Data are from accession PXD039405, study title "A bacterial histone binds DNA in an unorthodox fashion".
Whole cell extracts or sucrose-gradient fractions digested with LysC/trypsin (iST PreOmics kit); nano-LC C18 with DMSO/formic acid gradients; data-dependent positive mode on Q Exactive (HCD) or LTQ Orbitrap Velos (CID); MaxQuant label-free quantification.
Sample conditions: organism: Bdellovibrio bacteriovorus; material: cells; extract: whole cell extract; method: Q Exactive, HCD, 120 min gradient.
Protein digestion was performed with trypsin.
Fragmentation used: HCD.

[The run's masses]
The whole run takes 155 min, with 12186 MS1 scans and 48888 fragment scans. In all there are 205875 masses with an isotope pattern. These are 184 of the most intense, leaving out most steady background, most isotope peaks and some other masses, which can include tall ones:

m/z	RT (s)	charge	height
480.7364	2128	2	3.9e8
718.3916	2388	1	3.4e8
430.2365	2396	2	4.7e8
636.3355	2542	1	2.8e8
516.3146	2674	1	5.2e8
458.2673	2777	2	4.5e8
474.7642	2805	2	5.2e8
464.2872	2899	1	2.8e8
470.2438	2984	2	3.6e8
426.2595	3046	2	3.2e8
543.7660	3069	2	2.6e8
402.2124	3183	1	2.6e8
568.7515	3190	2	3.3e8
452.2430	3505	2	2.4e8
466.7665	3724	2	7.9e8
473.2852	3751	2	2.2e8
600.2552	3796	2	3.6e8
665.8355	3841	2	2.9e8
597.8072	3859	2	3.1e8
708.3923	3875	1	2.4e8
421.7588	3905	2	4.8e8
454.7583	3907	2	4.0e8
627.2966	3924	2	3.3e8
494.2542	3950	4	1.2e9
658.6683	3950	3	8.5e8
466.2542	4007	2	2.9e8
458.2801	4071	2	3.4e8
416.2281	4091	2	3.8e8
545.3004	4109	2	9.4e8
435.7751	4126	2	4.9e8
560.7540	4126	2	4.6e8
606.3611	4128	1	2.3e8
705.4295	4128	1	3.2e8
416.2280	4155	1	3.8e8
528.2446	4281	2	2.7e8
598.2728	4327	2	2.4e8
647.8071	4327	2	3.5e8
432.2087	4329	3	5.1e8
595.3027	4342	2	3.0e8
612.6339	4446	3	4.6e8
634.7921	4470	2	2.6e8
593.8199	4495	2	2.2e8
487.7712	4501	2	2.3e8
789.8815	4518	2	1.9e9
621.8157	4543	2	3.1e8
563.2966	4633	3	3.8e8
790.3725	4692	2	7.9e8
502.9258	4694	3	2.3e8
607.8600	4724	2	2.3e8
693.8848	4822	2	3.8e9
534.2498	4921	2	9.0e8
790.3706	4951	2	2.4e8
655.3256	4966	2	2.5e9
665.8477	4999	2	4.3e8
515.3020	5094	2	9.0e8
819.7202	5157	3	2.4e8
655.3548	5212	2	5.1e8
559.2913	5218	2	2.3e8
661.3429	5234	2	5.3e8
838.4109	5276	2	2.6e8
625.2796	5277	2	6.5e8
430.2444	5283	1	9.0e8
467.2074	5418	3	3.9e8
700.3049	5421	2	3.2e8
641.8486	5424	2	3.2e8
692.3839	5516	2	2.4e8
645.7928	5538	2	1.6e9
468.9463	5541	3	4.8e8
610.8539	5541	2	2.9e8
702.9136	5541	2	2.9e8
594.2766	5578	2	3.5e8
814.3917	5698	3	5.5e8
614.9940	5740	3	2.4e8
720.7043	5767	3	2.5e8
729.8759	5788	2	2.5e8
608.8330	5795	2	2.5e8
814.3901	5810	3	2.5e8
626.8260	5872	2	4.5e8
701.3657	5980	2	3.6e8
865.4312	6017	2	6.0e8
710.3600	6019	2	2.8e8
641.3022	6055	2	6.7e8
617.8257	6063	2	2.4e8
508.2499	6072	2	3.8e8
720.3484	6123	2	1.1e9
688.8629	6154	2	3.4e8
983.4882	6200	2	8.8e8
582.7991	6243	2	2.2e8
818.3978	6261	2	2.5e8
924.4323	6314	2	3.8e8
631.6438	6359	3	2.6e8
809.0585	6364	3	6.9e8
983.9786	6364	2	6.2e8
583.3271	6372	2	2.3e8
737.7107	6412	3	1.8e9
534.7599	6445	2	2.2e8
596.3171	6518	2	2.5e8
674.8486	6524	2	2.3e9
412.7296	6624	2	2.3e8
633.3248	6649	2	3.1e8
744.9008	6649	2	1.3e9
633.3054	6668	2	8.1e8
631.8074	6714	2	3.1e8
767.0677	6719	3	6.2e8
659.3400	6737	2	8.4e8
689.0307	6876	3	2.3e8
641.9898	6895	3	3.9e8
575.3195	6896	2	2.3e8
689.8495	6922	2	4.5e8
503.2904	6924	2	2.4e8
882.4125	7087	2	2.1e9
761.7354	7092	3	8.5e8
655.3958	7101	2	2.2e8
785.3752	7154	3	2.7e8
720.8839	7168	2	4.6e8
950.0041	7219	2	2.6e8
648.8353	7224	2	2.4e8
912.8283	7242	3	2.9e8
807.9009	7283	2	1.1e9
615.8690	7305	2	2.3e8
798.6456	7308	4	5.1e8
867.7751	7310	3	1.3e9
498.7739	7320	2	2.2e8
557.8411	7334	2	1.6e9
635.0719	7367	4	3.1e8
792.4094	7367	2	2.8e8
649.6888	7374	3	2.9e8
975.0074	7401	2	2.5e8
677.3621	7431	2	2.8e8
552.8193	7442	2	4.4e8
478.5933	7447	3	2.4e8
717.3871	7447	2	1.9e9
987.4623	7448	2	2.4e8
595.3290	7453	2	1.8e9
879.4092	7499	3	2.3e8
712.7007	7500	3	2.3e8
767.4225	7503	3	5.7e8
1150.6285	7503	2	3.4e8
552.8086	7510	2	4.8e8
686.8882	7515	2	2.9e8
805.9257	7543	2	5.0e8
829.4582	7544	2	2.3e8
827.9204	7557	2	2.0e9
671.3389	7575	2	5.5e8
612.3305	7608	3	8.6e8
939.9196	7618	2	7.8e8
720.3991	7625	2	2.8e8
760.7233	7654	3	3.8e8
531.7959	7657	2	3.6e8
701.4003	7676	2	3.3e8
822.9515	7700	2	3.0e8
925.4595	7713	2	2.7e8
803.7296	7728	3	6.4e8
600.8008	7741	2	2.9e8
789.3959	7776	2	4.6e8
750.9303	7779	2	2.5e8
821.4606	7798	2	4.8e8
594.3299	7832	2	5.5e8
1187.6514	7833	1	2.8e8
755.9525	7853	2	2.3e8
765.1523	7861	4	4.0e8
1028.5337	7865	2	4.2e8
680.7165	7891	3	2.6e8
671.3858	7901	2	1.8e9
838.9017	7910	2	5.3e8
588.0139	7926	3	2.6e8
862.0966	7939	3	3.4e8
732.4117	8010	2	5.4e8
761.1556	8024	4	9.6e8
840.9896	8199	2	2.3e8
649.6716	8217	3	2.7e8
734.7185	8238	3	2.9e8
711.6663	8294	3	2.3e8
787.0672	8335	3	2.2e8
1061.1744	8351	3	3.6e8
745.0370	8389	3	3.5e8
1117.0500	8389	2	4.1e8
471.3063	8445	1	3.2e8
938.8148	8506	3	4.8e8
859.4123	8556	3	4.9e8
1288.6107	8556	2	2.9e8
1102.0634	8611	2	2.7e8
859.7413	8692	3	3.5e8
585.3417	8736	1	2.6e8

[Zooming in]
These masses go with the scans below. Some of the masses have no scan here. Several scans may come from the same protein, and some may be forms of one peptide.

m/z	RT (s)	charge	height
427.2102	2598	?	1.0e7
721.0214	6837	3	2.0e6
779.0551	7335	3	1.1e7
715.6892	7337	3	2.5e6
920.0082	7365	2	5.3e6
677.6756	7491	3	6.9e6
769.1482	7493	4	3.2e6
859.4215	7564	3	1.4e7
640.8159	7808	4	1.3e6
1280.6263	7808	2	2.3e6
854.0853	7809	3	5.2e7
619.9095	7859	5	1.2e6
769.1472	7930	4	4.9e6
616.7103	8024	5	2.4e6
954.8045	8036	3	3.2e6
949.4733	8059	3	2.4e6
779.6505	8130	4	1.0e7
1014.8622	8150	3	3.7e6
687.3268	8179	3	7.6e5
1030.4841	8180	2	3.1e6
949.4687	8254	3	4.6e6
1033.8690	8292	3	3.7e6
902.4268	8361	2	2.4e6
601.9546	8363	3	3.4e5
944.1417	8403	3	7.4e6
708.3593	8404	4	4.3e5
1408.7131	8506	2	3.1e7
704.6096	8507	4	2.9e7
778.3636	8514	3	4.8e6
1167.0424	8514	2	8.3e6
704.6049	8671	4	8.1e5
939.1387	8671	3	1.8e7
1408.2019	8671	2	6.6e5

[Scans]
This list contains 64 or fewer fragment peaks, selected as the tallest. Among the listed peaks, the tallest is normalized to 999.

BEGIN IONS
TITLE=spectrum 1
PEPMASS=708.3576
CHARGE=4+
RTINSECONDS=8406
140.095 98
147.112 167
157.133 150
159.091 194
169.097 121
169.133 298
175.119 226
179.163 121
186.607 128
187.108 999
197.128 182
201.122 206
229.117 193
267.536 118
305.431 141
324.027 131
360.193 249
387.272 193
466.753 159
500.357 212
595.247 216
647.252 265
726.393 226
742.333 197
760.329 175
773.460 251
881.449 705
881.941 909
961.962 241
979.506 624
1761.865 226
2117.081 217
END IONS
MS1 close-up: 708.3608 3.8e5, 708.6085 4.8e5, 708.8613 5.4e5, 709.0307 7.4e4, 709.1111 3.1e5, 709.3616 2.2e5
Proposed peptides: {"DDSESLLLPVYM[+15.9949]GVEHNAASWLVLR": "90%"}
Ion assignments: immonium W (159.091) | int PV-28 (169.133) | y1 (175.119) | int PV (197.128) | int SL (201.122) | int VE (229.117) | int PVY (360.193) | y3 (387.272) | y4 (500.357) | b6 (647.252) | y13(2+) (726.393) | b7-18 (742.333) | b7 (760.329) | y6 (773.460) | y15(2+) (881.449) | y17(2+) (979.506) | y15 (1761.865)

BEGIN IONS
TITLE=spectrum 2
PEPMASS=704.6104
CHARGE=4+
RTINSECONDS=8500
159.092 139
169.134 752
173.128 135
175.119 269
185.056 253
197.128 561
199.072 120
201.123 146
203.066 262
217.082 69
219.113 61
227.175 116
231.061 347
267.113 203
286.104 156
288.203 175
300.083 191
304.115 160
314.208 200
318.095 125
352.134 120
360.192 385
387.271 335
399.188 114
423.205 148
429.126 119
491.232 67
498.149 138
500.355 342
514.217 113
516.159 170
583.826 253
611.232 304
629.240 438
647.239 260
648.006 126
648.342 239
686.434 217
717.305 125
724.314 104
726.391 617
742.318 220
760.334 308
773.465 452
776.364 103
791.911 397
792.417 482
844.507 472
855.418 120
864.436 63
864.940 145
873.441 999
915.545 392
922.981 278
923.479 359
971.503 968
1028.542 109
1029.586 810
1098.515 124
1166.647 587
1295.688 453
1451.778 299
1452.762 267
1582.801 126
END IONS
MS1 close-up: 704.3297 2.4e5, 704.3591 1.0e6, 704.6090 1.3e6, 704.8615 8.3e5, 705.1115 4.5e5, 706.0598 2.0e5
Proposed peptides: {"DDSESLLLPVYMGVEHNAASWLVLR selected as M+1": "99%"}
Ion assignments: immonium W (159.092) | int PV-28 (169.134) | int SL-28 (173.128) | y1 (175.119) | int PV (197.128) | int SE-18 (199.072) | int SL (201.123) | a2 (203.066) | int SE (217.082) | int LL (227.175) | b2 (231.061) | int SES-18 (286.104) | y2 (288.203) | b3-18 (300.083) | int SES (304.115) | int SLL (314.208) | b3 (318.095) | int YMG (352.134) | int PVY (360.192) | y3 (387.271) | b4-18 (429.126) | int PVYM (491.232) | y4 (500.355) | b5-18 (516.159) | y10(2+) (583.826) | b6-18 (629.240) | y17(3+) (648.006) | y11(2+) (648.342) | y5 (686.434) | y13(2+) (726.391) | b7-18 (742.318) | b7 (760.334) | y6 (773.465) | y14(2+) (791.911) | y14(2+) isotope (792.417) | y7 (844.507) | b8-18 (855.418) | y15-18(2+) (864.436) | y15-17(2+) (864.940) | y15(2+) (873.441) | y8 (915.545) | y16(2+) (922.981) | y16(2+) isotope (923.479) | y17(2+) (971.503) | y9 (1029.586) | y10 (1166.647) | y11 (1295.688) | y13 (1451.778) | y14 (1582.801)

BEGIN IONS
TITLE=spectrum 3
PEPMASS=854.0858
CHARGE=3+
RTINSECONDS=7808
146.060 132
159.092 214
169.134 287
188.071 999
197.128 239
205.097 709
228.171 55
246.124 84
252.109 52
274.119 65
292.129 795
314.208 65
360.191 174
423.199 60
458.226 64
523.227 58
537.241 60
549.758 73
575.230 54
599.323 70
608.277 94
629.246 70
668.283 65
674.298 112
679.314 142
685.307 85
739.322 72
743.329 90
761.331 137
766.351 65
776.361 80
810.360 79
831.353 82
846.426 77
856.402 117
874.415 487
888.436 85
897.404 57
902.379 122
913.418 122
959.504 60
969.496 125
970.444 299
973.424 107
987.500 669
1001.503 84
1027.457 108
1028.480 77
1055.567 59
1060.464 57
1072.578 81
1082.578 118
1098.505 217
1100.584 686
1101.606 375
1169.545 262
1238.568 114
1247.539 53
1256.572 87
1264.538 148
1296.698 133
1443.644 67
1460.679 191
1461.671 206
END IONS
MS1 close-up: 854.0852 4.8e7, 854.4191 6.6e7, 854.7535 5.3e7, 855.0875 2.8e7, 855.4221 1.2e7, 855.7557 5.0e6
Proposed peptides: {"VKDDSESLLLPVYMGVEHNAASW": "99%"}
Ion assignments: immonium W (159.092) | int PV-28 (169.134) | int PV (197.128) | y1 (205.097) | b2 (228.171) | int HN (252.109) | y2-18 (274.119) | y2 (292.129) | int SLL (314.208) | int PVY (360.191) | int GVEH (423.199) | b4 (458.226) | b11(2+) (599.323) | y6-17 (668.283) | b6 (674.298) | y6 (685.307) | b7-18 (743.329) | b7 (761.331) | a8 (846.426) | b8-18 (856.402) | b8 (874.415) | y8 (913.418) | a9 (959.504) | b9-18 (969.496) | y9 (970.444) | b9 (987.500) | b10-18 (1082.578) | b10 (1100.584) | y11 (1264.538) | b12 (1296.698) | y13-17 (1443.644) | y13 (1460.679) | y13 isotope (1461.671)

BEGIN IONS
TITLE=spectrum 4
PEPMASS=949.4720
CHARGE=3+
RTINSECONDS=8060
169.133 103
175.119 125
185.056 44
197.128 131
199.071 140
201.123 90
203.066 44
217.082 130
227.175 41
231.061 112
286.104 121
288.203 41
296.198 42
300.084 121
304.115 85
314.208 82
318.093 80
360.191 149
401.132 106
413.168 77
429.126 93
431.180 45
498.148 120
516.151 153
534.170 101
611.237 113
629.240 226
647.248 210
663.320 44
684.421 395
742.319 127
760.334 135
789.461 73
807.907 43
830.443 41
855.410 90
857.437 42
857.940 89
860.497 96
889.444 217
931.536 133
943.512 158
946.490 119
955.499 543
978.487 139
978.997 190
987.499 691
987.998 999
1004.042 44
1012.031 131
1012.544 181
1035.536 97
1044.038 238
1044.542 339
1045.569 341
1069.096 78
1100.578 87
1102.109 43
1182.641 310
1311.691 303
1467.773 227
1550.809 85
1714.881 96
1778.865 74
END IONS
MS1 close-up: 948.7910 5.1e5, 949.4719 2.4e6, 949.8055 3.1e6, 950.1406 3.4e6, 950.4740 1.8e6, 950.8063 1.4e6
Compared with scan 1, the neutral mass is about 15.99 Da heavier. Shared peaks include scan 1's b6, b7 and y1. Shifted by that mass, divided by the ion's charge: scan 1's y6 to 789.461, y15(2+) to 889.444, y17(2+) to 987.499.
Proposed peptides: {"DDSESLLLPVYM[+15.9949]GVEHNAASW[+15.9949]LVLR": "70%", "something unlisted": "30%"}
Ion assignments: int PV-28 (169.133) | y1 (175.119) | int PV (197.128) | int SE-18 (199.071) | int SL (201.123) | a2 (203.066) | int SE (217.082) | int LL (227.175) | b2 (231.061) | int SES-18 (286.104) | y2 (288.203) | int SLL-18 (296.198) | b3-18 (300.084) | int SES (304.115) | int SLL (314.208) | b3 (318.093) | int PVY (360.191) | b4-18 (429.126) | b5-18 (516.151) | b5 (534.170) | b6-18 (629.240) | b6 (647.248) | int PVYM[+15.9949]GV (663.320) | b7-18 (742.319) | b7 (760.334) | y6 (789.461) | y14(2+) (807.907) | b8-18 (855.410) | y15-64(2+) (857.437) | y7 (860.497) | y15(2+) (889.444) | y8 (931.536) | y17-64(2+) (955.499) | y17-18(2+) (978.487) | y17-17(2+) (978.997) | y17(2+) (987.499) | y17(2+) isotope (987.998) | y18-17(2+) (1035.536) | y18(2+) (1044.038) | y18(2+) isotope (1044.542) | y9 (1045.569) | y19(2+) (1100.578) | y10 (1182.641) | y11 (1311.691) | y13 (1467.773) | y14-64 (1550.809)

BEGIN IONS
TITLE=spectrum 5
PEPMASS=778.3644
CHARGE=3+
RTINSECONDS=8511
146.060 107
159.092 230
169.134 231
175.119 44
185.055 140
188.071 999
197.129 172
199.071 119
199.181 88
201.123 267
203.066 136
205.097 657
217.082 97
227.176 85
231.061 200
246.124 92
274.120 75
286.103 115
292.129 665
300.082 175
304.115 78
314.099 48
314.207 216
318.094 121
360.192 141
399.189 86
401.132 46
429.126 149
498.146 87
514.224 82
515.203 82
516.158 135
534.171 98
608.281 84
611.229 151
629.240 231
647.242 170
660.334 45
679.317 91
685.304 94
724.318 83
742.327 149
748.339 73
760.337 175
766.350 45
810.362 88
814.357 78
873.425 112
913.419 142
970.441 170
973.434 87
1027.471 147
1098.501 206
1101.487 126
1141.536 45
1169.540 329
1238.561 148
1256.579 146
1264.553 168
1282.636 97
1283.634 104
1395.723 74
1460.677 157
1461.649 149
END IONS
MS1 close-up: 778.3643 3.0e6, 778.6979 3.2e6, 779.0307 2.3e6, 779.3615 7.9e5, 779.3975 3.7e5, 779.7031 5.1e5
Against scan 3, this peptide measures about 227.16 Da lighter. Shared peaks include scan 3's y1, y2, y6, y8, y9, y11 and y13. Shifted by that mass: that scan's b4 to 231.061 (b2 here), b7 to 534.171 (b5 here), b8 to 647.242 (b6 here), b9 to 760.337 (b7 here), b10 to 873.425 (b8 here).
Proposed peptides: {"DDSESLLLPVYMGVEHNAASW": "99%"}
Ion assignments: immonium W (159.092) | int PV-28 (169.134) | int PV (197.129) | int SE-18 (199.071) | int LL-28 (199.181) | int SL (201.123) | a2 (203.066) | y1 (205.097) | int SE (217.082) | int LL (227.176) | b2 (231.061) | y2-18 (274.120) | int SES-18 (286.103) | y2 (292.129) | b3-18 (300.082) | int SES (304.115) | int SLL (314.207) | b3 (318.094) | int PVY (360.192) | b4-18 (429.126) | b5-18 (516.158) | b5 (534.171) | b6-18 (629.240) | b6 (647.242) | y6 (685.304) | b7-18 (742.327) | b7 (760.337) | y7 (814.357) | b8 (873.425) | y8 (913.419) | y9 (970.441) | y10 (1101.487) | y11 (1264.553) | y13 (1460.677)

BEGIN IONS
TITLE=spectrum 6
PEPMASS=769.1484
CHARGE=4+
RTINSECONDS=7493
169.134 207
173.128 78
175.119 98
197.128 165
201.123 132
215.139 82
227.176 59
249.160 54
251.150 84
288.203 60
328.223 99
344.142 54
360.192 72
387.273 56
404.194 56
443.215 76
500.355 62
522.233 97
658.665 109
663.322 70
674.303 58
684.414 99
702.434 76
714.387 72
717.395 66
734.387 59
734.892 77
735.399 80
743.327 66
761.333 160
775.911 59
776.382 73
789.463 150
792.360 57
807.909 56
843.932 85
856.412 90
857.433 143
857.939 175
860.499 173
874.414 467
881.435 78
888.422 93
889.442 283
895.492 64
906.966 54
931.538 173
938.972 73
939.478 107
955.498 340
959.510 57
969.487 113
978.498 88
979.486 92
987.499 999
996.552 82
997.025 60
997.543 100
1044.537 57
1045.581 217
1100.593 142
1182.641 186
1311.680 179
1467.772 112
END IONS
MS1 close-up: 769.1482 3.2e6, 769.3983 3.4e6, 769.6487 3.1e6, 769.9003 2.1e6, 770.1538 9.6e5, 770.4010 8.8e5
Compared with scan 1, this peptide measures about 243.16 Da heavier. The peaks in common include scan 1's y1, y3 and y4.
Proposed peptides: {"VKDDSESLLLPVYM[+15.9949]GVEHNAASW[+15.9949]LVLR": "90%"}
Ion assignments: int PV-28 (169.134) | int SL-28 (173.128) | y1 (175.119) | int PV (197.128) | int SL (201.123) | int LL (227.176) | y2 (288.203) | int PVY (360.192) | y3 (387.273) | y4 (500.355) | y17(3+) (658.665) | int PVYM[+15.9949]GV (663.322) | b6 (674.303) | y5 (702.434) | y13(2+) (734.387) | y13(2+) isotope (734.892) | y13(2+) 2nd isotope (735.399) | b7-18 (743.327) | b7 (761.333) | y14-64(2+) (775.911) | y6 (789.463) | y14(2+) (807.909) | b8-18 (856.412) | y7 (860.499) | b8 (874.414) | y15(2+) (889.442) | y8 (931.538) | y16(2+) (938.972) | y16(2+) isotope (939.478) | a9 (959.510) | b9-18 (969.487) | y17-18(2+) (978.498) | b9 (987.499) | y9 (1045.581) | b10 (1100.593) | y10 (1182.641) | y11 (1311.680) | y13 (1467.772)

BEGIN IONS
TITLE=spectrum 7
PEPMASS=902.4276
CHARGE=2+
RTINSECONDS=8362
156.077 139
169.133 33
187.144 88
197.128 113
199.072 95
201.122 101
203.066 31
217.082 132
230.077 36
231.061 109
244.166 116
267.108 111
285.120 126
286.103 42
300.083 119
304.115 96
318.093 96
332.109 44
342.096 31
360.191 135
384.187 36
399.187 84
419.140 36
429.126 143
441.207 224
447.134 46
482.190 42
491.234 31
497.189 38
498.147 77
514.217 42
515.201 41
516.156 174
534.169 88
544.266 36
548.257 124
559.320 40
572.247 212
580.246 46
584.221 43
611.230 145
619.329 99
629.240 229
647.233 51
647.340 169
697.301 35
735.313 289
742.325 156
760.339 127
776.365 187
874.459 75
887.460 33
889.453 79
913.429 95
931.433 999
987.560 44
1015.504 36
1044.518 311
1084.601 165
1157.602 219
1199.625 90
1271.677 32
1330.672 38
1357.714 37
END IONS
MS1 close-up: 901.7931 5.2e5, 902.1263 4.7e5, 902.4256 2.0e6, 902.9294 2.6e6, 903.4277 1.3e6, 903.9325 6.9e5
Relative to scan 5, this peptide measures about 529.23 Da lighter. Shared peaks include that scan's b2, b3, b5 and b7. Shifted by that mass: that scan's y6 to 156.077 (y1 here), y7 to 285.120 (y2 here), y8 to 384.187 (y3 here), y9 to 441.207 (y4 here), y10 to 572.247 (y5 here).
Proposed peptides: {"DDSESLLLPVYMGVEH": "99%"}
Ion assignments: y1 (156.077) | int PV-28 (169.133) | int PV (197.128) | int SE-18 (199.072) | int SL (201.122) | a2 (203.066) | int SE (217.082) | b2 (231.061) | y2-18 (267.108) | y2 (285.120) | int SES-18 (286.103) | b3-18 (300.083) | int SES (304.115) | b3 (318.093) | int DSE (332.109) | int PVY (360.191) | y3 (384.187) | a4 (419.140) | b4-18 (429.126) | y4 (441.207) | b4 (447.134) | int PVYM (491.234) | b5-18 (516.156) | b5 (534.169) | int PVYMG (548.257) | y5 (572.247) | b6-18 (629.240) | y6 (735.313) | b7-18 (742.325) | b7 (760.339) | y8-18 (913.429) | y8 (931.433) | y9 (1044.518) | y10 (1157.602) | y12 (1357.714)

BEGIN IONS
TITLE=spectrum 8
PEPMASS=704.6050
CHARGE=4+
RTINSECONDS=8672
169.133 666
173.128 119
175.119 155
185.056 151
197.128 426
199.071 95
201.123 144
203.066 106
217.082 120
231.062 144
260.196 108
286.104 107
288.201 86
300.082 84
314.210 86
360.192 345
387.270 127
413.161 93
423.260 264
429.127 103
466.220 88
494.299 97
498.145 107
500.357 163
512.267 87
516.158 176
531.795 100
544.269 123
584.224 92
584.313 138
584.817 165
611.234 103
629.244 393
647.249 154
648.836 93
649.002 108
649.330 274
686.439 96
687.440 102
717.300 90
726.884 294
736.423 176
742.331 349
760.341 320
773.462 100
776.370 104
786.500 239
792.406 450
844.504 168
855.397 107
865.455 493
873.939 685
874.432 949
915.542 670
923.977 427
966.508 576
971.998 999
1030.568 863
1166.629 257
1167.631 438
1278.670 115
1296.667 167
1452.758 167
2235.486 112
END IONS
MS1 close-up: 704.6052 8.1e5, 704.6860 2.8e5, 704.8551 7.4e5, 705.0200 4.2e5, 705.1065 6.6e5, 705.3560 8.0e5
Relative to scan 1, this peptide measures about 15.01 Da lighter. The peaks in common include that scan's b6, b7, y1, y3, y4 and y6. Moved by the same mass, divided by the ion's charge: scan 1's y15(2+) to 873.939, y17(2+) to 971.998.
Proposed peptides: {"DDSESLLLPVYMGVEHN[+0.9840]AASWLVLR": "99%"}
Ion assignments: int PV-28 (169.133) | int SL-28 (173.128) | y1 (175.119) | int PV (197.128) | int SE-18 (199.071) | int SL (201.123) | a2 (203.066) | int SE (217.082) | b2 (231.062) | y2 (288.201) | b3-18 (300.082) | int SLL (314.210) | int PVY (360.192) | y3 (387.270) | b4-18 (429.127) | y4 (500.357) | b5-18 (516.158) | y10(2+) (584.313) | y10(2+) isotope (584.817) | b6-18 (629.244) | b6 (647.249) | y11(2+) (648.836) | y5 (686.439) | y13(2+) (726.884) | b7-18 (742.331) | b7 (760.341) | y6 (773.462) | y14(2+) (792.406) | y7 (844.504) | b8-18 (855.397) | y15(2+) (873.939) | y8 (915.542) | y17(2+) (971.998) | y9 (1030.568) | y10 (1167.631) | y11-18 (1278.670) | y11 (1296.667) | y13 (1452.758)

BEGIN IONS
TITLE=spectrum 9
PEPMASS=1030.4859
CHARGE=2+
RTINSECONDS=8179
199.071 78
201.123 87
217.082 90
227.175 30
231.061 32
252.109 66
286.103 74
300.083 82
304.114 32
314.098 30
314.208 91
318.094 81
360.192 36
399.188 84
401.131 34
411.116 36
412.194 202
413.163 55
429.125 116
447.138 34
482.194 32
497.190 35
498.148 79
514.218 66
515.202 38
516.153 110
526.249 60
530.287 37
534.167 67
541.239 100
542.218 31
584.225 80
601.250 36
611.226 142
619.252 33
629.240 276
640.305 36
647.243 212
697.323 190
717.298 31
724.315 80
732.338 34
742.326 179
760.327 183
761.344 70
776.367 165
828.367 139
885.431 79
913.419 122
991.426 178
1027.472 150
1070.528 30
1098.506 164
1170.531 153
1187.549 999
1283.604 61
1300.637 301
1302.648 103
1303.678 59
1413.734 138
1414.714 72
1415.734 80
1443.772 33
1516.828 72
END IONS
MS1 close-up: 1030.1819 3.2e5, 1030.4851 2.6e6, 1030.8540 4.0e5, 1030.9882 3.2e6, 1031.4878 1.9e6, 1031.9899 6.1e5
Relative to scan 7, the neutral mass is about 256.12 Da heavier. Shared peaks include scan 7's b2, b3, b4, b5 and b7. Shifted by that mass: scan 7's y1 to 412.194 (y4 here), y2 to 541.239 (y5 here), y3 to 640.305 (y6 here), y4 to 697.323 (y7 here), y5 to 828.367 (y8 here).
Proposed peptides: {"DDSESLLLPVYMGVEHNAA": "99%"}
Ion assignments: int SE-18 (199.071) | int SL (201.123) | int SE (217.082) | int LL (227.175) | b2 (231.061) | int HN (252.109) | int SES-18 (286.103) | b3-18 (300.083) | int SES (304.114) | int SLL (314.208) | b3 (318.094) | int PVY (360.192) | y4 (412.194) | b4-18 (429.125) | b4 (447.138) | b5-18 (516.153) | b5 (534.167) | y5 (541.239) | b6-18 (629.240) | y6 (640.305) | y7 (697.323) | a7 (732.338) | b7-18 (742.326) | b7 (760.327) | y8 (828.367) | y9 (991.426) | y11-17 (1170.531) | y11 (1187.549) | y12-17 (1283.604) | y12 (1300.637) | y13 (1413.734)

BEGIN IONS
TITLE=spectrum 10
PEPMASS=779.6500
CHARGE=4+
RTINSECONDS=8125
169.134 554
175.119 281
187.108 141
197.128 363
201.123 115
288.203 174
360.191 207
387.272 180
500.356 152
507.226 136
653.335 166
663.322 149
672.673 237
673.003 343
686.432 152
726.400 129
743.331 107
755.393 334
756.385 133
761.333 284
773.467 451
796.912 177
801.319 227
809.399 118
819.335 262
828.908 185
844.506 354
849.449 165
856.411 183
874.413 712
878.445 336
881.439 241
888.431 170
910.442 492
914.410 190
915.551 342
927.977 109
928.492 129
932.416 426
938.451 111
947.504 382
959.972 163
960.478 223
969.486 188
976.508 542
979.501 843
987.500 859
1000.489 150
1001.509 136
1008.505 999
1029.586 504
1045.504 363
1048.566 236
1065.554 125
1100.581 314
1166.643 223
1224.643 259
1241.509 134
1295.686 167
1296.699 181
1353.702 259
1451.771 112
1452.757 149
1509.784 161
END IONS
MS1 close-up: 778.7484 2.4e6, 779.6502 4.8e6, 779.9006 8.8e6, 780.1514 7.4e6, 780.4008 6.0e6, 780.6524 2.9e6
Proposed peptides: unassigned

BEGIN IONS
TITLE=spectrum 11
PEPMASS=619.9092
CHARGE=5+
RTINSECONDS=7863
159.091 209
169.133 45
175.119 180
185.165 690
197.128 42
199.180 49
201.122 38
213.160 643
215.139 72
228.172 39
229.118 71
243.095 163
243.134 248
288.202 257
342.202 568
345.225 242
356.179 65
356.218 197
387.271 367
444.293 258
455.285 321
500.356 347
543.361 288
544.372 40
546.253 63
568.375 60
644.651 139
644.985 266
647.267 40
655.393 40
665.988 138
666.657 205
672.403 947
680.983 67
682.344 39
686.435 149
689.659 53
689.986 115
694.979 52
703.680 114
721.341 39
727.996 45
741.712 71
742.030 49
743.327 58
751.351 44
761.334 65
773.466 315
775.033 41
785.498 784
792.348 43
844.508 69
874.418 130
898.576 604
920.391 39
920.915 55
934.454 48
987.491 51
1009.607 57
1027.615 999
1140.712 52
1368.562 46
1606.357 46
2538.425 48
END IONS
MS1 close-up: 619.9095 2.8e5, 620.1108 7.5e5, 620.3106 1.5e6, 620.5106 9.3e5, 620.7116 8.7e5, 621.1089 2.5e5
Against scan 6, this peptide measures about 21.95 Da heavier. The peaks in common include scan 6's b7, b8, b9, y1, y2, y3 and y4. Shifted by that mass, divided by the ion's charge: that scan's y17(3+) to 665.988.
Proposed peptides: {"VKDDSESLLLPVYM[+15.9949]GVEHNAASWLVLR with a calcium ion in place of two protons (+37.947 Da); the site is not settled": "90%"}
Ion assignments: immonium W (159.091) | y1 (175.119) | b2 (228.172) | y2 (288.202) | y3 (387.271) | y4 (500.356) | y14(3+) (546.253) | y17(3+) (665.988) | y5 (686.435) | b18(3+) (689.659) | y18(3+) (703.680) | b7-18 (743.327) | b20(3+) (751.351) | b7 (761.334) | y6 (773.466) | b21(3+) (775.033) | y7 (844.508) | b8 (874.418) | b9 (987.491)

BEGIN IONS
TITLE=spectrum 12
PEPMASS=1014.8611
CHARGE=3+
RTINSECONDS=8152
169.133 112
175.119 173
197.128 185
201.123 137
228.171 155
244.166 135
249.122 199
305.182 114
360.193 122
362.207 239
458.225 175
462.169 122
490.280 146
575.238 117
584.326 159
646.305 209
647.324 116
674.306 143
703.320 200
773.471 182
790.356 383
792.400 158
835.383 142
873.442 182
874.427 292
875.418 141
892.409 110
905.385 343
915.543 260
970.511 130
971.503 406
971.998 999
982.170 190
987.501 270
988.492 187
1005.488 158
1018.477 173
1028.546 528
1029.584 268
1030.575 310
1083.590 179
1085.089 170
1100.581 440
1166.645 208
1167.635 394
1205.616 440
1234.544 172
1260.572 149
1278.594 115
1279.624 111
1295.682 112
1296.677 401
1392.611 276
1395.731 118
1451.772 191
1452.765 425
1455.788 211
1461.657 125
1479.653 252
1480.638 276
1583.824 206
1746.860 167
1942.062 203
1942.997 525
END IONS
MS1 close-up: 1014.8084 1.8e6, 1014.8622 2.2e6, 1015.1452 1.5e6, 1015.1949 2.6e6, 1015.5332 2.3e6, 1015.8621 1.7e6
Against scan 8, the neutral mass is about 227.17 Da heavier. Shared peaks include that scan's y8, y9, y10, y10(2+), y11, y13, y14(2+) and y17(2+). Shifted by that mass: that scan's b2 to 458.225 (b4 here), b6 to 874.427 (b8 here), b7 to 987.501 (b9 here).
Proposed peptides: {"VKDDSESLLLPVYMGVEHN[+0.9840]AASWLVLR": "98%"}
Ion assignments: int PV-28 (169.133) | y1 (175.119) | int PV (197.128) | int SL (201.123) | b2 (228.171) | int PVY (360.193) | b4 (458.225) | y10(2+) (584.326) | a6 (646.305) | int PVYMGV (647.324) | b6 (674.306) | y6 (773.471) | y14(2+) (792.400) | b8 (874.427) | y8 (915.543) | y17(2+) (971.998) | b9 (987.501) | y18(2+) (1028.546) | y9 (1030.575) | y19(2+) (1085.089) | b10 (1100.581) | y10 (1167.635) | y11-17 (1279.624) | y11 (1296.677) | y12 (1395.731) | y13 (1452.765) | y14 (1583.824) | y15 (1746.860) | y17 (1942.997)

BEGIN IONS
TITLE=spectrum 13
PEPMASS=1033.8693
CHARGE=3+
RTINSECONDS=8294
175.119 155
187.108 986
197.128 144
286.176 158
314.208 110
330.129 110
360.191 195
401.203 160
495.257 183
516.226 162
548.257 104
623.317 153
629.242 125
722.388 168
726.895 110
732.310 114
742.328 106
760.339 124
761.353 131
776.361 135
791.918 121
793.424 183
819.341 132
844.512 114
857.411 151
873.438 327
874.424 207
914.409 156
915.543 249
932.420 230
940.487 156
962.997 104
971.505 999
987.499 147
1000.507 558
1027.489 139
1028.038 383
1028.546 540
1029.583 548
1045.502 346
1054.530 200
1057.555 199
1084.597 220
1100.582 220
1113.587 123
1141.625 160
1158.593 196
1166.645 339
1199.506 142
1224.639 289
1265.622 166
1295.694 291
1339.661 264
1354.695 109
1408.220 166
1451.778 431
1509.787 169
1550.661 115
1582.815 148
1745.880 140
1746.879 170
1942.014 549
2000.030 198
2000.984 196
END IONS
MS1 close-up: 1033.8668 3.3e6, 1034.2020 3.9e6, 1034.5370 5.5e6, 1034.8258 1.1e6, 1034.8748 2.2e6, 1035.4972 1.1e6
Relative to scan 8, the neutral mass is about 284.20 Da heavier. The peaks in common include that scan's y1, y7 and y8.
Proposed peptides: {"VK[+58.0055]DDSESLLLPVYMGVEHNAASWLVLR": "75%", "something unlisted": "25%"}
Ion assignments: y1 (175.119) | int PV (197.128) | b2 (286.176) | int SLL (314.208) | int PVY (360.191) | b3 (401.203) | b4 (516.226) | int PVYMG (548.257) | b6 (732.310) | y14(2+) (791.918) | b7 (819.341) | y7 (844.512) | y15(2+) (873.438) | b8-18 (914.409) | y8 (915.543) | b8 (932.420) | y17-17(2+) (962.997) | y17(2+) (971.505) | b9-18 (1027.489) | y18(2+) (1028.038) | y18(2+) isotope (1028.546) | y9 (1029.583) | b9 (1045.502) | y19(2+) (1084.597) | b10 (1158.593) | y10 (1166.645) | y11 (1295.694) | b12 (1354.695) | y13 (1451.778) | y14 (1582.815) | y15 (1745.880) | y15 isotope (1746.879) | y17 (1942.014)

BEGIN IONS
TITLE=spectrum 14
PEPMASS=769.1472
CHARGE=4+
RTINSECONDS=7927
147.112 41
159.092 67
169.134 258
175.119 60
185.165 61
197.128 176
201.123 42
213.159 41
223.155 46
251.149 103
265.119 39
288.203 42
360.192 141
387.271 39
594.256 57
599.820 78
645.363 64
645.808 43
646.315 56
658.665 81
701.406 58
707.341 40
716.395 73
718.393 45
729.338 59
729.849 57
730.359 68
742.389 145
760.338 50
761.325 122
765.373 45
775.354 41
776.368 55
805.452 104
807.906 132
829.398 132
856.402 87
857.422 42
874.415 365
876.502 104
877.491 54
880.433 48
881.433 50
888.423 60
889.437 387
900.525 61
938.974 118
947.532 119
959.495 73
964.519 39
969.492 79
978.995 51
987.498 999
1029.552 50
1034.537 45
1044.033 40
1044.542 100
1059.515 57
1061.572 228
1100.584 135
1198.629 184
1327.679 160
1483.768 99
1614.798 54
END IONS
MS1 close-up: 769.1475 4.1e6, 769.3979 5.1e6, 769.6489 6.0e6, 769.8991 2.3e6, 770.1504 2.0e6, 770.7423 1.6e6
The same precursor as scan 6, but 7 min later. A modification may sit on another residue here, which would move the fragments between the two sites. The peaks in common include that scan's b10, y1, y2, y3, y14(2+), y15(2+), y16(2+) and y17(3+).
Proposed peptides: {"VKDDSESLLLPVYMGVEHNAASW[+31.9898]LVLR": "85%", "something unlisted": "15%"}
Ion assignments: immonium W (159.092) | int PV-28 (169.134) | y1 (175.119) | int LV-28 (185.165) | int PV (197.128) | int SL (201.123) | int LV (213.159) | y2 (288.203) | int PVY (360.192) | y3 (387.271) | y10(2+) (599.820) | y17(3+) (658.665) | y5-17 (701.406) | y13(2+) (742.389) | b7 (761.325) | y6 (805.452) | y14(2+) (807.906) | b8-18 (856.402) | b8 (874.415) | y7 (876.502) | y15-18(2+) (880.433) | y15(2+) (889.437) | y16(2+) (938.974) | y8 (947.532) | b9-18 (969.492) | y17-17(2+) (978.995) | b9 (987.498) | y18(2+) (1044.033) | y9-17 (1044.542) | y9 (1061.572) | b10 (1100.584) | y10 (1198.629) | y11 (1327.679) | y13 (1483.768) | y14 (1614.798)

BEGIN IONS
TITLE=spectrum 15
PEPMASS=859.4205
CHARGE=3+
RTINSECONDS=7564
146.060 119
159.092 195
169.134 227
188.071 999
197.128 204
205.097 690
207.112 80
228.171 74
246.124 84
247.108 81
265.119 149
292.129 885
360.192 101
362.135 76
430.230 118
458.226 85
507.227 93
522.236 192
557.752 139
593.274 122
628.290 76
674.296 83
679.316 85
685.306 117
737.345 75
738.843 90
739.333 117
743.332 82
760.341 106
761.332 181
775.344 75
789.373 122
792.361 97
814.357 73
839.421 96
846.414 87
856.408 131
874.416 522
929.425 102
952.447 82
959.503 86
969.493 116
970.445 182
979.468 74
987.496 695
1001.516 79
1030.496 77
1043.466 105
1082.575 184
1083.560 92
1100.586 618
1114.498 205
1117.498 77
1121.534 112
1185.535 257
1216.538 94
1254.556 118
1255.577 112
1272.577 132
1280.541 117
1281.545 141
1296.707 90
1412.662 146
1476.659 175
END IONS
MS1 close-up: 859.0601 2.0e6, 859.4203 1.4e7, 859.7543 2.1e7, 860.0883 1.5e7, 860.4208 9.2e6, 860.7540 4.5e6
Relative to scan 3, this peptide measures about 16.00 Da heavier. The peaks in common include scan 3's b8, b9, b10, b12, y1, y2, y6 and y9. Moved by the same mass: scan 3's y11 to 1280.541, y13 to 1476.659.
Proposed peptides: {"VKDDSESLLLPVYM[+15.9949]GVEHNAASW": "99%"}
Ion assignments: immonium W (159.092) | int PV-28 (169.134) | int PV (197.128) | y1 (205.097) | b2 (228.171) | y2 (292.129) | int PVY (360.192) | a4 (430.230) | b4 (458.226) | int PVYM[+15.9949] (507.227) | b6 (674.296) | y6 (685.306) | b7 (761.332) | y7 (814.357) | b8-18 (856.408) | b8 (874.416) | a9 (959.503) | b9-18 (969.493) | y9 (970.445) | b9 (987.496) | b10-18 (1082.575) | b10-17 (1083.560) | b10 (1100.586) | y11-64 (1216.538) | y11 (1280.541) | y11 isotope (1281.545) | b12 (1296.707) | y13-64 (1412.662) | y13 (1476.659)

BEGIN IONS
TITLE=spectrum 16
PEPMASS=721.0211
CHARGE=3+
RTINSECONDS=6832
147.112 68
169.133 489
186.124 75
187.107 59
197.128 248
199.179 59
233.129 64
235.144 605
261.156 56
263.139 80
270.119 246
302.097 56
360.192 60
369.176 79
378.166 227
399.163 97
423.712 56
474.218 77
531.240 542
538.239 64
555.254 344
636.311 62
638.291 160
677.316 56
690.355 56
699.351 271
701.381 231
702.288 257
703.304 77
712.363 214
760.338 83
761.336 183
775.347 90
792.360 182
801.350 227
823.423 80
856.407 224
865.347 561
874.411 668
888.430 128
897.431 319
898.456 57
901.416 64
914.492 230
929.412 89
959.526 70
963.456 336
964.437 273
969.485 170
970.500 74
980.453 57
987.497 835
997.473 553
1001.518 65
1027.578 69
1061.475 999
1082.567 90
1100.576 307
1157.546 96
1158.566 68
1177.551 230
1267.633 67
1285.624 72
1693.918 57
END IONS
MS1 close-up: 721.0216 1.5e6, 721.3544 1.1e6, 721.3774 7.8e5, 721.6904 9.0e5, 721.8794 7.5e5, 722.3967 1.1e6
Against scan 15, this peptide measures about 415.20 Da lighter. The peaks in common include scan 15's b7, b8, b9 and b10. Shifted by that mass: scan 15's y7 to 399.163 (y3 here), y9 to 555.254 (y5 here), y11 to 865.347 (y7 here), y13 to 1061.475 (y9 here).
Proposed peptides: {"VKDDSESLLLPVYM[+15.9949]GVEHN": "99%"}
Ion assignments: int PV-28 (169.133) | int PV (197.128) | int VY-28 (235.144) | int VY (263.139) | y2 (270.119) | int PVY (360.192) | y3 (399.163) | y9(2+) (531.240) | y5 (555.254) | y6-64 (638.291) | y6 (702.288) | b7 (761.336) | y7-64 (801.350) | b15-18(2+) (823.423) | b8-18 (856.407) | y7 (865.347) | b8 (874.411) | y16-17(2+) (901.416) | y8 (964.437) | b9-18 (969.485) | b9 (987.497) | y9-64 (997.473) | y9 (1061.475) | b10-18 (1082.567) | b10 (1100.576) | y10-17 (1157.546)

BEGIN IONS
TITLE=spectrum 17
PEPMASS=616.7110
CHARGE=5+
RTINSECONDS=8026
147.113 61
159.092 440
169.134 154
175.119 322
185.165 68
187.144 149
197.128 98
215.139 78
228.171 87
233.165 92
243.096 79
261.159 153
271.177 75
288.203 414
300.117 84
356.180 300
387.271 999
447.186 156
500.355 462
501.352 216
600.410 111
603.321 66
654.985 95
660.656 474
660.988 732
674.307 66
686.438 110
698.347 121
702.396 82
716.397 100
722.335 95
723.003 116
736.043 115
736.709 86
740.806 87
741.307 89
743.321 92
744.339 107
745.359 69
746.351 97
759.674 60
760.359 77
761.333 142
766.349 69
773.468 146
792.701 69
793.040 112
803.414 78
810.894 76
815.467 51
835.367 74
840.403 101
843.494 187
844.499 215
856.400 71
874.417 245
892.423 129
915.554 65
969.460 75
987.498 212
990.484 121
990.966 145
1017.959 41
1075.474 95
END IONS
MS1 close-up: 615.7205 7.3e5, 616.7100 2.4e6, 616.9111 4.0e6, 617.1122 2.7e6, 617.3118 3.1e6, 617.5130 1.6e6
Against scan 11, this peptide measures about 15.99 Da lighter. Shared peaks include scan 11's b9, y1, y2, y3, y4, y5, y6 and y7. Moved by the same mass, divided by the ion's charge: scan 11's y17(3+) to 660.656, y18(3+) to 698.347.
Proposed peptides: {"VKDDSESLLLPVYMGVEHNAASWLVLR and a calcium ion in place of two protons (+37.947 Da), position not fixed by the fragments": "90%"}
Ion assignments: immonium W (159.092) | int PV-28 (169.134) | y1 (175.119) | int PV (197.128) | b2 (228.171) | y2-17 (271.177) | y2 (288.203) | y3 (387.271) | y4 (500.355) | y17(3+) (660.656) | y17(3+) isotope (660.988) | b6 (674.307) | y5 (686.438) | y18(3+) (698.347) | b19(3+) (722.335) | y19(3+) (736.043) | b7-18 (743.321) | y13(2+) (745.359) | b7 (761.333) | y6 (773.468) | y14(2+) (810.894) | y7 (844.499) | b8-18 (856.400) | b8 (874.417) | y15(2+) (892.423) | y8 (915.554) | b9 (987.498) | y17(2+) (990.484)

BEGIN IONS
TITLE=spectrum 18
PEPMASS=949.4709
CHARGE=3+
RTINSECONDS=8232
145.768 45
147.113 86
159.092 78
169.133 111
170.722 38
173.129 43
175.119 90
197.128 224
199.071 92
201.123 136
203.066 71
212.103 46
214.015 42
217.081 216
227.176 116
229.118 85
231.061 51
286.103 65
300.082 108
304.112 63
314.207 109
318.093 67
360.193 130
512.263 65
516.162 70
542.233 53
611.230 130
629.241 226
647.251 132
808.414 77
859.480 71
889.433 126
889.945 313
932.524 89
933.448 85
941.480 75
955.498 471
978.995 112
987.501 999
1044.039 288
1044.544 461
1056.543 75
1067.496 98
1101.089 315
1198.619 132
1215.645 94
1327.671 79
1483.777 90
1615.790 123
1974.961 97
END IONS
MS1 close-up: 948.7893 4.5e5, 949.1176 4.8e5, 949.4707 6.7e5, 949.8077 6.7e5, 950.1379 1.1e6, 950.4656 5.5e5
Proposed peptides: {"DDSESLLLPVYMGVEHNAASW[+31.9898]LVLR": "35%", "something unlisted": "65%"}
Ion assignments: immonium W (159.092) | int PV-28 (169.133) | int SL-28 (173.129) | y1 (175.119) | int PV (197.128) | int SE-18 (199.071) | int SL (201.123) | a2 (203.066) | int SE (217.081) | int LL (227.176) | int VE (229.118) | b2 (231.061) | int SES-18 (286.103) | b3-18 (300.082) | int SES (304.112) | int SLL (314.207) | b3 (318.093) | int PVY (360.193) | b5-18 (516.162) | b6-18 (629.241) | b6 (647.251) | y15(2+) (889.433) | y17-17(2+) (978.995) | y17(2+) (987.501) | y18(2+) (1044.039) | y9-17 (1044.544) | y10 (1198.619) | y11 (1327.671) | y13 (1483.777)

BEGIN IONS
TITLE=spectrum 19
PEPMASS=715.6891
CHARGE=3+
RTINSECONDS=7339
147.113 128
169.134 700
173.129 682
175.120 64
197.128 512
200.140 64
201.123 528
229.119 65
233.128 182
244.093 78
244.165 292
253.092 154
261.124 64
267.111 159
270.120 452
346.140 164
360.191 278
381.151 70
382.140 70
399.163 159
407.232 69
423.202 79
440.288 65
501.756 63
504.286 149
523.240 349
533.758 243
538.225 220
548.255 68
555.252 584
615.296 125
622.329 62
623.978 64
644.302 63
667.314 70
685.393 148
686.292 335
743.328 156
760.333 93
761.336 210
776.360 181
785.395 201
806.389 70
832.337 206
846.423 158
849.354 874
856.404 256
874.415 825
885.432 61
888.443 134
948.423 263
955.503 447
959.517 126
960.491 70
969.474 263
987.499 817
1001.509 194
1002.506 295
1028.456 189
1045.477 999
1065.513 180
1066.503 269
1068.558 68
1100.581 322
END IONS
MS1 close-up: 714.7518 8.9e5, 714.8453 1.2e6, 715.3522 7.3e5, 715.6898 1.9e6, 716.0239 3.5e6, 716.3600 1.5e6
Relative to scan 16, this peptide measures about 16.00 Da lighter. Recurring here: that scan's b7, b8, b9, b10, y2, y3 and y5. Shifted by that mass, divided by the ion's charge: that scan's y6 to 686.292, y7 to 849.354, y8 to 948.423, y9 to 1045.477, y9(2+) to 523.240.
Proposed peptides: {"VKDDSESLLLPVYMGVEHN": "99%"}
Ion assignments: int PV-28 (169.134) | int SL-28 (173.129) | int PV (197.128) | int SL (201.123) | int VE (229.119) | y2-17 (253.092) | int EH (267.111) | y2 (270.120) | int PVY (360.191) | y3-18 (381.151) | y3-17 (382.140) | y3 (399.163) | int GVEH (423.202) | y9(2+) (523.240) | y5-17 (538.225) | int PVYMG (548.255) | y5 (555.252) | y6 (686.292) | b7 (761.336) | a8 (846.423) | y7 (849.354) | b8-18 (856.404) | b8 (874.415) | y8 (948.423) | b9 (987.499) | y9-17 (1028.456) | y9 (1045.477) | b10 (1100.581)

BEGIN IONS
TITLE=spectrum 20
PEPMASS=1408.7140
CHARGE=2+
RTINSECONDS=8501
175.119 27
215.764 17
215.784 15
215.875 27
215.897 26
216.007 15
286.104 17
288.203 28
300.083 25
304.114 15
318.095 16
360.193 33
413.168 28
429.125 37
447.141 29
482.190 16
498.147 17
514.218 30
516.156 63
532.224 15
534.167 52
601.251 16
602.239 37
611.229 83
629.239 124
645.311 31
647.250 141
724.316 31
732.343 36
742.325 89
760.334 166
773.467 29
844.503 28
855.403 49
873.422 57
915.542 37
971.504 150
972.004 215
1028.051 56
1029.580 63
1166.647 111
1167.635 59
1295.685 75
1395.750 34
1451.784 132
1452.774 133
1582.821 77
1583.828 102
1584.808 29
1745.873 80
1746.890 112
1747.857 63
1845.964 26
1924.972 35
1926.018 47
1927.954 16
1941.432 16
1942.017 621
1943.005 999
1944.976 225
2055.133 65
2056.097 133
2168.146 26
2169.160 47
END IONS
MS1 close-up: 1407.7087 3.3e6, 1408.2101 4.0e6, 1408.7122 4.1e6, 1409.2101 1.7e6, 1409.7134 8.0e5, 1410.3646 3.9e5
Proposed peptides: {"DDSESLLLPVYMGVEHNAASWLVLR selected as M+2": "99%"}
Ion assignments: y1 (175.119) | int SES-18 (286.104) | y2 (288.203) | b3-18 (300.083) | int SES (304.114) | b3 (318.095) | int PVY (360.193) | b4-18 (429.125) | b4 (447.141) | b5-18 (516.156) | b5 (534.167) | b6-18 (629.239) | b6 (647.250) | a7 (732.343) | b7-18 (742.325) | b7 (760.334) | y6 (773.467) | y7 (844.503) | b8-18 (855.403) | b8 (873.422) | y8 (915.542) | y17(2+) (971.504) | y17(2+) isotope (972.004) | y18(2+) (1028.051) | y9 (1029.580) | y10 (1166.647) | y11 (1295.685) | y13 (1451.784) | y14 (1582.821) | y14 isotope (1583.828) | y15 (1745.873) | y15 isotope (1746.890) | y17-17 (1924.972) | y17 (1942.017) | y17 isotope (1943.005) | y19 (2168.146) | y19 isotope (2169.160)

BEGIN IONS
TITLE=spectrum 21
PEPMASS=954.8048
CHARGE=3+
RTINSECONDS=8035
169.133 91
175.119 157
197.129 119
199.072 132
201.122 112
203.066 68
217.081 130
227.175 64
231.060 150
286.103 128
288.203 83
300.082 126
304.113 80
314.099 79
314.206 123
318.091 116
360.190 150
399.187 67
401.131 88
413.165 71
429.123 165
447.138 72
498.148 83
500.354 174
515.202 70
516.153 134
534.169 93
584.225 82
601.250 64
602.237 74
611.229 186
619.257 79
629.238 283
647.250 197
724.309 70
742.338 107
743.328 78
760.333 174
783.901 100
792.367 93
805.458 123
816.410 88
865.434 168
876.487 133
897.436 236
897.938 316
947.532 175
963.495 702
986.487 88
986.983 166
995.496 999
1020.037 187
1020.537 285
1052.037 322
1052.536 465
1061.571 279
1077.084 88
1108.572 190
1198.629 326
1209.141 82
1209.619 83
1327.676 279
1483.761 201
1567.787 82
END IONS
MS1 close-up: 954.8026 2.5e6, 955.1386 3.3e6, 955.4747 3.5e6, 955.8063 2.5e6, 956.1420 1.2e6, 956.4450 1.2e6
Against scan 1, the neutral mass is about 31.99 Da heavier. Shared peaks include that scan's b6, b7, y1 and y4. Shifted by that mass, divided by the ion's charge: that scan's y6 to 805.458, y15(2+) to 897.436, y17(2+) to 995.496.
Proposed peptides: {"DDSESLLLPVYM[+15.9949]GVEHNAASW[+31.9898]LVLR": "90%"}
Ion assignments: int PV-28 (169.133) | y1 (175.119) | int PV (197.129) | int SE-18 (199.072) | int SL (201.122) | a2 (203.066) | int SE (217.081) | int LL (227.175) | b2 (231.060) | int SES-18 (286.103) | y2 (288.203) | b3-18 (300.082) | int SES (304.113) | int SLL (314.206) | b3 (318.091) | int PVY (360.190) | b4-18 (429.123) | b4 (447.138) | y4 (500.354) | b5-18 (516.153) | b5 (534.169) | a6 (619.257) | b6-18 (629.238) | b6 (647.250) | b7 (760.333) | y6 (805.458) | y15-64(2+) (865.434) | y7 (876.487) | y15(2+) (897.436) | y15(2+) isotope (897.938) | y8 (947.532) | y17-64(2+) (963.495) | y17-18(2+) (986.487) | y17-17(2+) (986.983) | y17(2+) (995.496) | y18-64(2+) (1020.037) | y18-64(2+) isotope (1020.537) | y18(2+) (1052.037) | y18(2+) isotope (1052.536) | y9 (1061.571) | y19(2+) (1108.572) | y10 (1198.629) | y11 (1327.676) | y13 (1483.761)

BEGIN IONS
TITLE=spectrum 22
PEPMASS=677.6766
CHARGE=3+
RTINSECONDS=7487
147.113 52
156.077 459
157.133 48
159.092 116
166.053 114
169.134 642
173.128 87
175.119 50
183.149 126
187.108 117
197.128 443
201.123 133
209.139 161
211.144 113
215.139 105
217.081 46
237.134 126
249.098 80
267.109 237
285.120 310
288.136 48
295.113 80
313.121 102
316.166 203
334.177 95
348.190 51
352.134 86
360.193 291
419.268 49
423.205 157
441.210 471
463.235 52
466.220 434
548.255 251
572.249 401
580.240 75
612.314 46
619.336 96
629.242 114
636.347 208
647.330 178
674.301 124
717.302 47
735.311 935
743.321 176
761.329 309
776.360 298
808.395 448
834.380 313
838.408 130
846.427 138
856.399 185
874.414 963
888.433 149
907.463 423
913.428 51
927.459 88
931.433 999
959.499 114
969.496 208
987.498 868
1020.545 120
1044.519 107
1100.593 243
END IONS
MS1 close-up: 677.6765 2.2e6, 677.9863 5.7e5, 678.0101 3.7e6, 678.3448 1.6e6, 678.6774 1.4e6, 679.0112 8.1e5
Compared with scan 19, this peptide measures about 114.04 Da lighter. Shared peaks include scan 19's b7, b8 and b9. Shifted by that mass: scan 19's y2 to 156.077 (y1 here), y3 to 285.120 (y2 here), y5 to 441.210 (y4 here), y6 to 572.249 (y5 here), y7 to 735.311 (y6 here).
Proposed peptides: {"VKDDSESLLLPVYMGVEH": "99%"}
Ion assignments: y1 (156.077) | int PV-28 (169.134) | int SL-28 (173.128) | int PV (197.128) | int SL (201.123) | b2-17 (211.144) | int SE (217.081) | y2-18 (267.109) | y2 (285.120) | int MGV (288.136) | int YM (295.113) | int YMG (352.134) | int PVY (360.193) | y4 (441.210) | y8(2+) (466.220) | int PVYMG (548.255) | y5 (572.249) | b6 (674.301) | y6-18 (717.302) | y6 (735.311) | b7-18 (743.321) | b7 (761.329) | y7 (834.380) | b8-18 (856.399) | b8 (874.414) | y8-18 (913.428) | y8 (931.433) | a9 (959.499) | b9-18 (969.496) | b9 (987.498) | y9 (1044.519)

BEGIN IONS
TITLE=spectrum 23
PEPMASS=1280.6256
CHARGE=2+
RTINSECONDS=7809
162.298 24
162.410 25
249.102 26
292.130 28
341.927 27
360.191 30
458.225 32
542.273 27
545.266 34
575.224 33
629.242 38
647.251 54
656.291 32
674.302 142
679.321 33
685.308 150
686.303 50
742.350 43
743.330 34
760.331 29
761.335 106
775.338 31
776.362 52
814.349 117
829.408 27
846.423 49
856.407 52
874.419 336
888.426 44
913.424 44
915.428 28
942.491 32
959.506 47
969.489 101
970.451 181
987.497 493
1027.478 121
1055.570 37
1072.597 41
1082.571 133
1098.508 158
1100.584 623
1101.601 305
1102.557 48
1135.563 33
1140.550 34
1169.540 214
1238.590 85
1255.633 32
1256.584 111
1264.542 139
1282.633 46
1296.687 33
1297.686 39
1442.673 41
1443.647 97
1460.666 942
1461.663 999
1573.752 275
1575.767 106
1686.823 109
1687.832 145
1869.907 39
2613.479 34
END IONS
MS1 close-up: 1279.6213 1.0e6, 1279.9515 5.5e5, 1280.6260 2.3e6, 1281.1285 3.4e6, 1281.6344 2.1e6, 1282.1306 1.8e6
The same neutral mass as scan 3, in a different charge state and at about the same time. The peaks in common include that scan's b10, b12, y2, y6, y8, y9, y11 and y13.
Proposed peptides: {"VKDDSESLLLPVYMGVEHNAASW": "99%"}
Ion assignments: y2 (292.130) | int PVY (360.191) | b4 (458.225) | b5 (545.266) | b6-18 (656.291) | b6 (674.302) | y6 (685.308) | b7-18 (743.330) | b7 (761.335) | y7 (814.349) | a8 (846.423) | b8-18 (856.407) | b8 (874.419) | y8 (913.424) | a9 (959.506) | b9-18 (969.489) | y9 (970.451) | b9 (987.497) | a10 (1072.597) | b10-18 (1082.571) | b10 (1100.584) | y11 (1264.542) | b12 (1296.687) | b12 isotope (1297.686) | y13-18 (1442.673) | y13-17 (1443.647) | y13 (1460.666) | y13 isotope (1461.663) | y14 (1573.752) | y15 (1686.823) | y15 isotope (1687.832) | y17-17 (1869.907)

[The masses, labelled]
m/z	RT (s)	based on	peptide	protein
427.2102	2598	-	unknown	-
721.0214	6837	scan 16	VKDDSESLLLPVYM[+15.9949]GVEHN	Major outer membrane protein (Q6MQN4)
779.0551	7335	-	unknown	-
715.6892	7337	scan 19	VKDDSESLLLPVYMGVEHN	Major outer membrane protein (Q6MQN4)
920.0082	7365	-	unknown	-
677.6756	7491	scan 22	VKDDSESLLLPVYMGVEH	Major outer membrane protein (Q6MQN4)
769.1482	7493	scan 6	VKDDSESLLLPVYM[+15.9949]GVEHNAASW[+15.9949]LVLR	Major outer membrane protein (Q6MQN4)
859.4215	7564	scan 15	VKDDSESLLLPVYM[+15.9949]GVEHNAASW	Major outer membrane protein (Q6MQN4)
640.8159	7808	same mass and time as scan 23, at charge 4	VKDDSESLLLPVYMGVEHNAASW	Major outer membrane protein (Q6MQN4)
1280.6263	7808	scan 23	VKDDSESLLLPVYMGVEHNAASW	Major outer membrane protein (Q6MQN4)
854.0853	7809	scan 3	VKDDSESLLLPVYMGVEHNAASW	Major outer membrane protein (Q6MQN4)
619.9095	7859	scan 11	VKDDSESLLLPVYM[+15.9949]GVEHNAASWLVLR with a calcium ion in place of two protons (+37.947 Da) (unlocalised)	Major outer membrane protein (Q6MQN4)
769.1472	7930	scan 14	VKDDSESLLLPVYMGVEHNAASW[+31.9898]LVLR	Major outer membrane protein (Q6MQN4)
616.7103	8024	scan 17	VKDDSESLLLPVYMGVEHNAASWLVLR and a calcium ion in place of two protons (+37.947 Da), position not fixed by the fragments	Major outer membrane protein (Q6MQN4)
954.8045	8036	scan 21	DDSESLLLPVYM[+15.9949]GVEHNAASW[+31.9898]LVLR	Major outer membrane protein (Q6MQN4)
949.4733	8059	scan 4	DDSESLLLPVYM[+15.9949]GVEHNAASW[+15.9949]LVLR (uncertain)	Major outer membrane protein (Q6MQN4), if the peptide is right
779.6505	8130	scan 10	unknown	-
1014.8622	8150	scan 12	VKDDSESLLLPVYMGVEHN[+0.9840]AASWLVLR	Major outer membrane protein (Q6MQN4)
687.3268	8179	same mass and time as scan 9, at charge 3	DDSESLLLPVYMGVEHNAA	Major outer membrane protein (Q6MQN4)
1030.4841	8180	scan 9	DDSESLLLPVYMGVEHNAA	Major outer membrane protein (Q6MQN4)
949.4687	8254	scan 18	DDSESLLLPVYMGVEHNAASW[+31.9898]LVLR (only a guess)	Major outer membrane protein (Q6MQN4), if the peptide is right
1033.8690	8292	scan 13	VK[+58.0055]DDSESLLLPVYMGVEHNAASWLVLR (uncertain)	Major outer membrane protein (Q6MQN4), if the peptide is right
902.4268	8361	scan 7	DDSESLLLPVYMGVEH	Major outer membrane protein (Q6MQN4)
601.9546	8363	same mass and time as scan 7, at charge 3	DDSESLLLPVYMGVEH	Major outer membrane protein (Q6MQN4)
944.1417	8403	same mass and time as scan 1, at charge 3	DDSESLLLPVYM[+15.9949]GVEHNAASWLVLR	Major outer membrane protein (Q6MQN4)
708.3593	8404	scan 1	DDSESLLLPVYM[+15.9949]GVEHNAASWLVLR	Major outer membrane protein (Q6MQN4)
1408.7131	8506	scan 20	DDSESLLLPVYMGVEHNAASWLVLR selected as M+2	Major outer membrane protein (Q6MQN4)
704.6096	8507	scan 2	DDSESLLLPVYMGVEHNAASWLVLR selected as M+1	Major outer membrane protein (Q6MQN4)
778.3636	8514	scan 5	DDSESLLLPVYMGVEHNAASW	Major outer membrane protein (Q6MQN4)
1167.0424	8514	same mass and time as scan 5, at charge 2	DDSESLLLPVYMGVEHNAASW	Major outer membrane protein (Q6MQN4)
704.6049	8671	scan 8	DDSESLLLPVYMGVEHN[+0.9840]AASWLVLR	Major outer membrane protein (Q6MQN4)
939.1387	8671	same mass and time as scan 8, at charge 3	DDSESLLLPVYMGVEHN[+0.9840]AASWLVLR	Major outer membrane protein (Q6MQN4)
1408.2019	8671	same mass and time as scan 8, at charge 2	DDSESLLLPVYMGVEHN[+0.9840]AASWLVLR	Major outer membrane protein (Q6MQN4)

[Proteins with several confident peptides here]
- Scans 1, 2, 3, 5, 6, 7, 8, 9, 11, 12, 14, 15, 16, 17, 19, 20, 21, 22 and 23: 8 peptides of Major outer membrane protein (Bd0427, Q6MQN4). These scans cover residues 259-285 of its 353 residues. Scans 4, 13 and 18 may belong here too.